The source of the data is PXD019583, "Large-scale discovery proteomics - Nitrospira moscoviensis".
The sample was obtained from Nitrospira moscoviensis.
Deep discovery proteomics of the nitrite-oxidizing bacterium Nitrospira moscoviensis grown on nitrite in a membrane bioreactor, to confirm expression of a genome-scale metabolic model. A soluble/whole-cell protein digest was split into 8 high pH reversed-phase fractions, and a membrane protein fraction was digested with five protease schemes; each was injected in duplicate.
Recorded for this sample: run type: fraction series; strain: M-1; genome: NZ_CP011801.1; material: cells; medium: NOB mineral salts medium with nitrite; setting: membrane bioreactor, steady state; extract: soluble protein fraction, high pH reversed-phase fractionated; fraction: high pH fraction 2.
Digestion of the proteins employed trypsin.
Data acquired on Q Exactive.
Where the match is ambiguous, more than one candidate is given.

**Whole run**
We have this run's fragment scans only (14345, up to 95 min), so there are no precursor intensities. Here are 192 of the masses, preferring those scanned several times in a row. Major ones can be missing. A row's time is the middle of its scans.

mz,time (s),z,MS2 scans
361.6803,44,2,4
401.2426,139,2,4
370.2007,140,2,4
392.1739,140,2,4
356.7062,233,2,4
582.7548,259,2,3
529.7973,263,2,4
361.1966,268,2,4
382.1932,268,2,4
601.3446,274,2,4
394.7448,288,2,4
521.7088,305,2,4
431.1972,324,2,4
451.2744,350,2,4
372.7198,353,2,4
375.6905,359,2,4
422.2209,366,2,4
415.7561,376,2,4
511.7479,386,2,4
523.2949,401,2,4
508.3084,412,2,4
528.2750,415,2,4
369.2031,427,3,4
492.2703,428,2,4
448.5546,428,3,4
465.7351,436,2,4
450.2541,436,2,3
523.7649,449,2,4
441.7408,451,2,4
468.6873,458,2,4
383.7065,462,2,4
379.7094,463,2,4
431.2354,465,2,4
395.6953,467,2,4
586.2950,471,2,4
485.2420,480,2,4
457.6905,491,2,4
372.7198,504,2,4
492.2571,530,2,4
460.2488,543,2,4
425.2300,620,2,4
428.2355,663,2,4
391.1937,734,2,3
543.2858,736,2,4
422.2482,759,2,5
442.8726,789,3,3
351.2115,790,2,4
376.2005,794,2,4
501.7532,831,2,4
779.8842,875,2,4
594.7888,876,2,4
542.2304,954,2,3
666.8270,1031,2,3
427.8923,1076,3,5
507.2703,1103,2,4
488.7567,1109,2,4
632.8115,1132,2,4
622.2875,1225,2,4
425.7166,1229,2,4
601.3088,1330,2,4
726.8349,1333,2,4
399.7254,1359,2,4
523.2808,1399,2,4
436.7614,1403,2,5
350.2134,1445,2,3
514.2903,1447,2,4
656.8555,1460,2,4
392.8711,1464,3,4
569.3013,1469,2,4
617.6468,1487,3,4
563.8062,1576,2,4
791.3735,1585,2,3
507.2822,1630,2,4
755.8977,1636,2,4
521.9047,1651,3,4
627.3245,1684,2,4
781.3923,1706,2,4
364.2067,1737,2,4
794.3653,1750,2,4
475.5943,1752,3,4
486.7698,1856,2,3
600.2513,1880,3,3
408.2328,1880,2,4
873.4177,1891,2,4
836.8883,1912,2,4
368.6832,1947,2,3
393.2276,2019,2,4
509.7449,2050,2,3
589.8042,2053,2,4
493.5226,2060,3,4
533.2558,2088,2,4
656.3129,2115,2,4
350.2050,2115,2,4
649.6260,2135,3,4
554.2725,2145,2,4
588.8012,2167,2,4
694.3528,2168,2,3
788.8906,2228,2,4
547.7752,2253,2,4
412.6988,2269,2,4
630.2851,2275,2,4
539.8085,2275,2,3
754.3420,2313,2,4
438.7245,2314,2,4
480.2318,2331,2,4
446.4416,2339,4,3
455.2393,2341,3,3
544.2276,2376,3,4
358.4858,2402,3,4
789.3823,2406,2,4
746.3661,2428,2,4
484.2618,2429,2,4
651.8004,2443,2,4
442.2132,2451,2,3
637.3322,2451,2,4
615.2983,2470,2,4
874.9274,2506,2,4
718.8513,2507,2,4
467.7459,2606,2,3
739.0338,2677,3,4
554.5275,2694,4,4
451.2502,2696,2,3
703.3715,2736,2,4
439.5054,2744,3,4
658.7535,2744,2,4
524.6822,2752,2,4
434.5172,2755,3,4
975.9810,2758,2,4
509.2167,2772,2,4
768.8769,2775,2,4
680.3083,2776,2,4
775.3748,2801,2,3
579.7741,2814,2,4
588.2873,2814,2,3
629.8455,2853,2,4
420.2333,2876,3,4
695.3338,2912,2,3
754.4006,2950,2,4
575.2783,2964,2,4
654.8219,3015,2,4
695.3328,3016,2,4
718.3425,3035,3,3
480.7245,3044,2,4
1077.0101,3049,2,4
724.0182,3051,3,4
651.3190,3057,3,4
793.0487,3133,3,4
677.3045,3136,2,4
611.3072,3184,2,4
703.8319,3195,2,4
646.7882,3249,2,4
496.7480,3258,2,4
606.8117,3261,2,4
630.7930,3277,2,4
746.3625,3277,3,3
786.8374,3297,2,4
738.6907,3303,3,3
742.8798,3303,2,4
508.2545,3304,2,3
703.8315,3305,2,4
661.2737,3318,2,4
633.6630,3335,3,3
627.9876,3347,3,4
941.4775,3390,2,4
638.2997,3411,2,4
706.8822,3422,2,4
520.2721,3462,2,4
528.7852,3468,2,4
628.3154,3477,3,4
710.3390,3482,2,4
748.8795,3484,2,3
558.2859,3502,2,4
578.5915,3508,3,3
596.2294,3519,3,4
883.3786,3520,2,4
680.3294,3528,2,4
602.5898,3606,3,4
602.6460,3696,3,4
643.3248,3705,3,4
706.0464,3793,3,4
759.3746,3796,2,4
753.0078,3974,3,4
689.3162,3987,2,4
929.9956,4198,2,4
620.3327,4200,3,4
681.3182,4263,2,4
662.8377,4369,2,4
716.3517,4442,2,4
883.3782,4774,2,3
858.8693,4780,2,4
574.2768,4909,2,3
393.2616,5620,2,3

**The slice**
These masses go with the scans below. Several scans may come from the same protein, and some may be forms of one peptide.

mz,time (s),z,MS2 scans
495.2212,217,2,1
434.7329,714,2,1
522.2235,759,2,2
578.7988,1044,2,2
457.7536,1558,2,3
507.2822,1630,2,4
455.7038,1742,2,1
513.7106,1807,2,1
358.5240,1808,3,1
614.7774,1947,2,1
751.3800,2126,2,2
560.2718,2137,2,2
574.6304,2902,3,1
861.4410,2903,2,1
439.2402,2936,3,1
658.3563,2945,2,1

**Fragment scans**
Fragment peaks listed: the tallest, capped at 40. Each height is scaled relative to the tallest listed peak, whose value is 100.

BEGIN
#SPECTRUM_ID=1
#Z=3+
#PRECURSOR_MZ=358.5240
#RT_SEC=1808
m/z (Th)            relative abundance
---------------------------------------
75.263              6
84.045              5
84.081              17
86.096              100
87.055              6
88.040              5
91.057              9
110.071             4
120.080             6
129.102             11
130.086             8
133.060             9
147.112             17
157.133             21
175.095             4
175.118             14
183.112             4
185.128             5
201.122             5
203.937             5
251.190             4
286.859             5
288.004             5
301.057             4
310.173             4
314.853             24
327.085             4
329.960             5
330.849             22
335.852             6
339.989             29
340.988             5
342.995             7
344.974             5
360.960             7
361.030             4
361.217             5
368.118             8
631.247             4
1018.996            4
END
Proposed sequence: unassigned

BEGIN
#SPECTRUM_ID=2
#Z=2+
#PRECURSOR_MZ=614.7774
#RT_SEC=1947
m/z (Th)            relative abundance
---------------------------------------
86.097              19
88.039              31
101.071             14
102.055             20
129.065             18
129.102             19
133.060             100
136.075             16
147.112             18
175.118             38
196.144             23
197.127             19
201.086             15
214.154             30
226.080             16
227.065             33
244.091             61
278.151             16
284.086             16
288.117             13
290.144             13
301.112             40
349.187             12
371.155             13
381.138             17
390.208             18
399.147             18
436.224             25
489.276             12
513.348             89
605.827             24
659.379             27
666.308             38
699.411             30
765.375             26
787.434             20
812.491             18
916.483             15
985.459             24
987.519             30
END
Proposed sequence: DQGYVTESAMK - confident
Protein: NADH-quinone oxidoreductase, subunit E (nuoE, A0A0K2G7N5)
Peaks accounted for: 147.112 = y1, 278.151 = y2, 349.187 = y3, 436.224 = y4, 666.308 = y6, 765.375 = y7, 985.459 = y9, 244.091 = b2, 301.112 = b3, 129.102 = y1-H2O, 226.080 = b2-H2O, 227.065 = b2-NH3, 284.086 = b3-NH3, 88.039 = a1, 288.117 = int ESA, 101.071 = imm. Q, 102.055 = imm. E, 136.075 = imm. Y
Apparently also in the isolation window: QLAEQGLVSQR [z=2] - 175.118 = y1, 390.208 = y3, 489.276 = y4, 659.379 = y6, 787.434 = y7, 916.483 = y8, 987.519 = y9

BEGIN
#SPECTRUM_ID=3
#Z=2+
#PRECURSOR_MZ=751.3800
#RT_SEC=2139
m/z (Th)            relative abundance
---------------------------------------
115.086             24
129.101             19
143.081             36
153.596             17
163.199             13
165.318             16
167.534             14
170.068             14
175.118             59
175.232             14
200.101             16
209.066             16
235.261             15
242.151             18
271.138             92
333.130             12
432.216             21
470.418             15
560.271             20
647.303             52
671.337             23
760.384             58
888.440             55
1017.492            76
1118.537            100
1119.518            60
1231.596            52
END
Proposed sequence: AAQLTEQLSQQER - confident
Protein: Putative Response regulator (NITMOv2_1850, A0A0K2GBE2)
Peaks accounted for: 175.118 = y1, 432.216 = y3, 560.271 = y4, 647.303 = y5, 760.384 = y6, 888.440 = y7, 1017.492 = y8, 1118.537 = y9, 1231.596 = y10, 143.081 = b2, 271.138 = b3, 671.337 = y11-H2O^2, 115.086 = a2, 200.101 = int AQ

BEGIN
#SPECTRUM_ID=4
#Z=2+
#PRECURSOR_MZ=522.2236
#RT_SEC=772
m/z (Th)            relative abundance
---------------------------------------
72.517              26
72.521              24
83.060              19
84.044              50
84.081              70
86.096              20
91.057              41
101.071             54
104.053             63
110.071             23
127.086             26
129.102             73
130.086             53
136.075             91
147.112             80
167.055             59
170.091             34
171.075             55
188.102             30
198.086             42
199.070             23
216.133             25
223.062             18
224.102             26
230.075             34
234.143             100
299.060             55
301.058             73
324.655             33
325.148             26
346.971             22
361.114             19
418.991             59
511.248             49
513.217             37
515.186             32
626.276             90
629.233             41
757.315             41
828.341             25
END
Proposed sequence: QSAMDNYSK - confident
Protein: Uncharacterized protein (NITMOv2_4861, A0A0K2GK44)
Peaks accounted for: 147.112 = y1, 234.143 = y2, 511.248 = y4, 626.276 = y5, 757.315 = y6, 129.102 = y1-H2O, 130.086 = y1-NH3, 216.133 = y2-H2O, 198.086 = b2-H2O, 199.070 = b2-NH3, 515.186 = b5-H2O, 629.233 = b6-H2O, 101.071 = a1, 188.102 = a2, 513.217 = precursor-H2O^2, 230.075 = int DN, 361.114 = int MDN, 84.044 = imm. Q-NH3, 84.081 = imm. K-NH3, 104.053 = imm. M, 136.075 = imm. Y

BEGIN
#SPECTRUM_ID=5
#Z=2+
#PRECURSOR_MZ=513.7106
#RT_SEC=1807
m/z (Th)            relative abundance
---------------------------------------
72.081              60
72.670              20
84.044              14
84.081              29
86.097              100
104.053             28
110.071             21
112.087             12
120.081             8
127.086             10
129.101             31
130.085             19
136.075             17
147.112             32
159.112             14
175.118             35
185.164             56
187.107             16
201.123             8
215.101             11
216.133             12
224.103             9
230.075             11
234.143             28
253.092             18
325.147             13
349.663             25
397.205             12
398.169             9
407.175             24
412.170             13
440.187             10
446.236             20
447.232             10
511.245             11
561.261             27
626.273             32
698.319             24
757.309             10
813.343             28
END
Compared with scan 4, this peptide measures about 17.03 Da lighter. Recurring here: scan 4's y1, y2, y4, y5 and y6.
Proposed sequence: [Gln->pyro-Glu]-QSAMDNYSK - confident
Protein: Uncharacterized protein (NITMOv2_4861, A0A0K2GK44)
Peaks accounted for: 147.112 = y1, 234.143 = y2, 397.205 = y3, 511.245 = y4, 626.273 = y5, 757.309 = y6, 129.101 = y1-H2O, 130.085 = y1-NH3, 216.133 = y2-H2O, 84.044 = a1, 84.081 = imm. K-NH3, 104.053 = imm. M, 136.075 = imm. Y

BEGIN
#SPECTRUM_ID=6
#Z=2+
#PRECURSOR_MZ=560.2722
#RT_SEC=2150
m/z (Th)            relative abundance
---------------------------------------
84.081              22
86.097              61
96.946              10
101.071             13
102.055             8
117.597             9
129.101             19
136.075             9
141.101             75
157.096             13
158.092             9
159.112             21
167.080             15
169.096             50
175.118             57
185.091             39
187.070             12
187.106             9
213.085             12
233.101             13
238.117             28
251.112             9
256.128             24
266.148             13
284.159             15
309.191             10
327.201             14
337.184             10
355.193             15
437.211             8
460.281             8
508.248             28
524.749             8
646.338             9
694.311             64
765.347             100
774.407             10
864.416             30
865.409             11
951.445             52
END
Proposed sequence: APSVAGEAFDR - confident
Protein: Stress-induced protein (NITMOv2_2080, A0A0K2GD28)
Peaks accounted for: 175.118 = y1, 437.211 = y3, 508.248 = y4, 694.311 = y6, 765.347 = y7, 864.416 = y8, 951.445 = y9, 524.749 = y10^2, 169.096 = b2, 256.128 = b3, 355.193 = b4, 158.092 = y1-NH3, 238.117 = b3-H2O, 337.184 = b4-H2O, 141.101 = a2, 327.201 = a4, 157.096 = int PS-CO, 159.112 = int SV-CO, 167.080 = int PS-H2O, 185.091 = int PS, 187.070 = int GE, 187.106 = int SV, 266.148 = int PSV-H2O, 284.159 = int PSV, 102.055 = imm. E

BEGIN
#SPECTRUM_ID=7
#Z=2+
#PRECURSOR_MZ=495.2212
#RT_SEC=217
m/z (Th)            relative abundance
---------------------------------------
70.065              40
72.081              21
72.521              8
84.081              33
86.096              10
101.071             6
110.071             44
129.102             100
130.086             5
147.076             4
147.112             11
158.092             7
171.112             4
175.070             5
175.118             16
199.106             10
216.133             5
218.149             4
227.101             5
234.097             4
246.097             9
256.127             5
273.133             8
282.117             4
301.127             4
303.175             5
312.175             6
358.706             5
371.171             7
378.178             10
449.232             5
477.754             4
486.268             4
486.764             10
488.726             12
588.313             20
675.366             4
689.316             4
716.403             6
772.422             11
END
Proposed sequence: unassigned

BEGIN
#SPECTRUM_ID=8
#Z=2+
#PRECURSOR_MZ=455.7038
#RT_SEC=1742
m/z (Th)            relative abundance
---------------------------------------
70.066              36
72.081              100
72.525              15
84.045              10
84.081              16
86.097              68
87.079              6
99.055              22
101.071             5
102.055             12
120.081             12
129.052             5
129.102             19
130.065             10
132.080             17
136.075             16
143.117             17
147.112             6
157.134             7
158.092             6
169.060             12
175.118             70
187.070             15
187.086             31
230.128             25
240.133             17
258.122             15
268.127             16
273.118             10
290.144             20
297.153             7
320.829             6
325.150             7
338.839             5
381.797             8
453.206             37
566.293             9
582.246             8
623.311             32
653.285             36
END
Proposed sequence: AWAYEDR - leaning
Protein: Uncharacterized protein (NITMOv2_3422, A0A0K2GG25), if the peptide is right
Peaks accounted for: 175.118 = y1, 290.144 = y2, 582.246 = y4, 653.285 = y5, 258.122 = b2, 158.092 = y1-NH3, 273.118 = y2-NH3, 230.128 = a2, 84.045 = imm. E-H2O, 102.055 = imm. E, 136.075 = imm. Y

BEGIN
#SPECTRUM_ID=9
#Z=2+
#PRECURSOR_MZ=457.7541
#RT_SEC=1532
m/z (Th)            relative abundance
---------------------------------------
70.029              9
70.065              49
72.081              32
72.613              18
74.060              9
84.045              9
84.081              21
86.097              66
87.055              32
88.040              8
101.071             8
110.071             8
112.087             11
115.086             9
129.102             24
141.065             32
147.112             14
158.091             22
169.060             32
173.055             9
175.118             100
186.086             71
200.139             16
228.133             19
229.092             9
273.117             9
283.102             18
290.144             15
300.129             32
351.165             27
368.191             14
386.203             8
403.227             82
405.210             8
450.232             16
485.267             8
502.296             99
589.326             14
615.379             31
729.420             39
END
Proposed sequence: ANNLVLDR - confident
Protein: Uncharacterized protein (NITMOv2_3422, A0A0K2GG25)
Peaks accounted for: 175.118 = y1, 290.144 = y2, 403.227 = y3, 502.296 = y4, 615.379 = y5, 729.420 = y6, 186.086 = b2, 300.129 = b3, 273.117 = y2-NH3, 386.203 = y3-NH3, 485.267 = y4-NH3, 169.060 = b2-NH3, 283.102 = b3-NH3, 158.091 = a2, 200.139 = int NL-CO, 228.133 = int NL, 229.092 = int NN, 72.081 = imm. V, 86.097 = imm. L/I, 87.055 = imm. N, 88.040 = imm. D, 112.087 = imm. R-NH3

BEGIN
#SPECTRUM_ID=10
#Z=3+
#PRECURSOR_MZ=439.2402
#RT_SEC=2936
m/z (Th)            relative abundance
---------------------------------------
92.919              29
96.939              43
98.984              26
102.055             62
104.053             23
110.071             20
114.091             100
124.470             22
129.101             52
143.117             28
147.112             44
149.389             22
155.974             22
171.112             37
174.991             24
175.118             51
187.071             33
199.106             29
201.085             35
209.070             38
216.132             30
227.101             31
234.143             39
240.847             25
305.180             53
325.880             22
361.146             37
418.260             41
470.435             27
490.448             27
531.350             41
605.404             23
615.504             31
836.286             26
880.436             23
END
Proposed sequence: VAEEAGEVLLASK - confident
Protein: Histidine biosynthesis bifunctional protein HisIE (hisI, A0A0K2G8U1)
Peaks accounted for: 147.112 = y1, 234.143 = y2, 305.180 = y3, 418.260 = y4, 531.350 = y5, 171.112 = b2, 129.101 = y1-H2O, 216.132 = y2-H2O, 880.436 = b9-H2O, 143.117 = a2, 102.055 = imm. E

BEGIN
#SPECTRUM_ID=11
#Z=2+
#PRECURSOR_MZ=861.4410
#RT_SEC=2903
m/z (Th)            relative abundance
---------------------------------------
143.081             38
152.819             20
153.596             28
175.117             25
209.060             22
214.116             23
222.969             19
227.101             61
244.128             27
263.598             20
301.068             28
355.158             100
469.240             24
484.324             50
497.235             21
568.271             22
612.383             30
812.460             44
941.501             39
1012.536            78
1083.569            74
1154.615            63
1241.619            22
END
Proposed sequence: AAAPEQAAAEAEQPVLR - confident
Protein: Putative Guanyl-specific ribonuclease Sa3 (NITMOv2_4608, A0A0K2GJ64)
Peaks accounted for: 175.117 = y1, 484.324 = y4, 612.383 = y5, 812.460 = y7, 941.501 = y8, 1012.536 = y9, 1083.569 = y10, 1154.615 = y11, 143.081 = b2, 214.116 = b3, 568.271 = b6, 227.101 = int PE, 355.158 = int PEQ, 497.235 = int PEQAA

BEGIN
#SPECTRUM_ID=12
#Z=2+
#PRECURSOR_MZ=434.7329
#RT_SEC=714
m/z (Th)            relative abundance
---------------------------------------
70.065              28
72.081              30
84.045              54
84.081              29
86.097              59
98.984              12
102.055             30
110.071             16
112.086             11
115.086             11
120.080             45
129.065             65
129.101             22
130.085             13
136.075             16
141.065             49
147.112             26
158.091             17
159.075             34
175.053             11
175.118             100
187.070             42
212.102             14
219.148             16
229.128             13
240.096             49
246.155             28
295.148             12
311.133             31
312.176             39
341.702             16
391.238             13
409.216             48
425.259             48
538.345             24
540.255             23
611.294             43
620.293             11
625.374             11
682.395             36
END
Proposed sequence: ADGSLLHR - confident
Protein: DUF5666 domain-containing protein (NITMOv2_4586, A0A0K2GJD1)
Peaks accounted for: 175.118 = y1, 312.176 = y2, 425.259 = y3, 538.345 = y4, 625.374 = y5, 682.395 = y6, 341.702 = y6^2, 187.070 = b2, 158.091 = y1-NH3, 295.148 = y2-NH3, 159.075 = a2, 86.097 = imm. L/I, 110.071 = imm. H, 112.086 = imm. R-NH3

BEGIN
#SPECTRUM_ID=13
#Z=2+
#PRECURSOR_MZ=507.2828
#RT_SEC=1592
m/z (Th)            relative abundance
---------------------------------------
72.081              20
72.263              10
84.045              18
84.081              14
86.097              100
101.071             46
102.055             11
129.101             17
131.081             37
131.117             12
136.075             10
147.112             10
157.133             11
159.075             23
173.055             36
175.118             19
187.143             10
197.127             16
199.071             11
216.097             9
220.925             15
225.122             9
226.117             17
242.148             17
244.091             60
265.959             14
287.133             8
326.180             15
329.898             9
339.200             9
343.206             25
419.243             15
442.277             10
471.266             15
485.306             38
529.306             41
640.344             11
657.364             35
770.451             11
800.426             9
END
Proposed sequence: SAQLEPQLK - confident
Protein: Putative Response regulator (NITMOv2_1850, A0A0K2GBE2)
Peaks accounted for: 147.112 = y1, 485.306 = y4, 159.075 = b2, 287.133 = b3, 129.101 = y1-H2O, 419.243 = y7-H2O^2, 131.081 = a2, 339.200 = int PQL, 84.045 = imm. E-H2O, 84.081 = imm. K-NH3, 86.097 = imm. L/I, 101.071 = imm. Q, 102.055 = imm. E
Apparently also in the isolation window: DGALQSVPAR [z=2] - 173.055 = b2, 175.118 = y1, 244.091 = b3, 343.206 = y3, 442.277 = y4, 529.306 = y5, 657.364 = y6, 770.451 = y7

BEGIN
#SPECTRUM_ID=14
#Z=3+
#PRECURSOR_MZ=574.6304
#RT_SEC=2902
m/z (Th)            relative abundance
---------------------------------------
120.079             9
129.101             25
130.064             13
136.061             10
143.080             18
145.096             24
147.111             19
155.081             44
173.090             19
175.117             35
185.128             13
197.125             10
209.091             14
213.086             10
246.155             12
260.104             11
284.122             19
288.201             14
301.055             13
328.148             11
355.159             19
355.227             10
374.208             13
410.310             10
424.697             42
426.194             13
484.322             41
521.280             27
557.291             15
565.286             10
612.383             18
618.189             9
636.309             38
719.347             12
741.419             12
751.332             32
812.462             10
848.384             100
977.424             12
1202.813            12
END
The same neutral mass as scan 11, at another charge and at about the same time. Shared peaks include scan 11's b2, y1, y4, y5 and y7.
Proposed sequence: AAAPEQAAAEAEQPVLR - fairly confident
Protein: Putative Guanyl-specific ribonuclease Sa3 (NITMOv2_4608, A0A0K2GJ64)
Peaks accounted for: 175.117 = y1, 288.201 = y2, 484.322 = y4, 612.383 = y5, 741.419 = y6, 812.462 = y7, 143.080 = b2

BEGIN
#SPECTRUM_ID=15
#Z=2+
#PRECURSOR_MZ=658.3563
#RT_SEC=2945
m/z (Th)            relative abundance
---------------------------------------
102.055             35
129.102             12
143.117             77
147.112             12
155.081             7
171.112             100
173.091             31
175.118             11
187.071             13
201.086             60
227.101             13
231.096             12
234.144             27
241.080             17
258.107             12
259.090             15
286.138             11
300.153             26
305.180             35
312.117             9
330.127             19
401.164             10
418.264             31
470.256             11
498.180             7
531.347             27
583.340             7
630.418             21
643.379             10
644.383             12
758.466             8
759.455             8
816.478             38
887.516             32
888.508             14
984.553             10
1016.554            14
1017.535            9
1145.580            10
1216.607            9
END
The same neutral mass as scan 10, in a different charge state and at about the same time. Shared peaks include that scan's b2, y1, y2, y3, y4 and y5.
Proposed sequence: VAEEAGEVLLASK - confident
Protein: Histidine biosynthesis bifunctional protein HisIE (hisI, A0A0K2G8U1)
Peaks accounted for: 147.112 = y1, 234.144 = y2, 305.180 = y3, 418.264 = y4, 531.347 = y5, 630.418 = y6, 759.455 = y7, 816.478 = y8, 887.516 = y9, 1016.554 = y10, 171.112 = b2, 300.153 = b3, 129.102 = y1-H2O, 143.117 = a2, 173.091 = int AE-CO, 187.071 = int GE, 201.086 = int AE, 231.096 = int EE-CO, 241.080 = int EE-H2O, 258.107 = int EAG, 259.090 = int EE, 286.138 = int GEV, 312.117 = int AEE-H2O, 330.127 = int AEE, 401.164 = int AEEA, 102.055 = imm. E

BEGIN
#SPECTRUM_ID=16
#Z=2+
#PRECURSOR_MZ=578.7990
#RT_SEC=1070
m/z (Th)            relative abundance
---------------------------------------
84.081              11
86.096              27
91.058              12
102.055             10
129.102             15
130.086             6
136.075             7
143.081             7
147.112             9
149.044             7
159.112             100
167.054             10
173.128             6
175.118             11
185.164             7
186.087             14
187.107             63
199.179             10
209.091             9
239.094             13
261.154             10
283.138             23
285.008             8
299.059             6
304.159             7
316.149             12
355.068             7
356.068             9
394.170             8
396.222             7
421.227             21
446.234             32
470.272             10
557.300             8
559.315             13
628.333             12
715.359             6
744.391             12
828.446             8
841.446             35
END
Proposed sequence: SVEPGQIGQNK - confident
Protein: Glucose-6-phosphate 1-dehydrogenase (zwf2, A0A0K2GC32)
Peaks accounted for: 147.112 = y1, 261.154 = y2, 446.234 = y4, 559.315 = y5, 744.391 = y7, 841.446 = y8, 421.227 = y8^2, 187.107 = b2, 316.149 = b3, 129.102 = y1-H2O, 130.086 = y1-NH3, 159.112 = a2, 186.087 = int GQ, 283.138 = int PGQ, 396.222 = int PGQI, 84.081 = imm. K-NH3, 86.096 = imm. L/I, 102.055 = imm. E

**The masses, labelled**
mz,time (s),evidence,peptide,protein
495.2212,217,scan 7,unassigned,-
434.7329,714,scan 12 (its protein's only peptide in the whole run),ADGSLLHR,DUF5666 domain-containing protein (A0A0K2GJD1) (rests on one peptide)
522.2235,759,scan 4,QSAMDNYSK,Uncharacterized protein (A0A0K2GK44)
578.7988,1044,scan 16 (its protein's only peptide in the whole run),SVEPGQIGQNK,zwf2 (rests on one peptide)
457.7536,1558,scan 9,ANNLVLDR,Uncharacterized protein (A0A0K2GG25)
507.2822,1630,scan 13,SAQLEPQLK,Putative Response regulator (A0A0K2GBE2)
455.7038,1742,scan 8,AWAYEDR (uncertain),"Uncharacterized protein (A0A0K2GG25), if the peptide is right"
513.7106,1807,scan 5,[Gln->pyro-Glu]-QSAMDNYSK,Uncharacterized protein (A0A0K2GK44)
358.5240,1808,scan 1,unassigned,-
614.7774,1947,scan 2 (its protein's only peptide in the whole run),DQGYVTESAMK,nuoE (rests on one peptide)
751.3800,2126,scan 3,AAQLTEQLSQQER,Putative Response regulator (A0A0K2GBE2)
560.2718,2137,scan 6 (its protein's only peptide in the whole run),APSVAGEAFDR,Stress-induced protein (A0A0K2GD28) (rests on one peptide)
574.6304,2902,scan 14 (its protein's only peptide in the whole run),AAAPEQAAAEAEQPVLR,Putative Guanyl-specific ribonuclease Sa3 (A0A0K2GJ64) (rests on one peptide)
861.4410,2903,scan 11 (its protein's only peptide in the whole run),AAAPEQAAAEAEQPVLR,Putative Guanyl-specific ribonuclease Sa3 (A0A0K2GJ64) (rests on one peptide)
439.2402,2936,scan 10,VAEEAGEVLLASK,hisI
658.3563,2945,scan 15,VAEEAGEVLLASK,hisI

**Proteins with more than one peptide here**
- Scans 3 and 13: 2 peptides of Putative Response regulator (NITMOv2_1850, A0A0K2GBE2). These scans cover residues 196-204 and 210-222 of its 428 residues.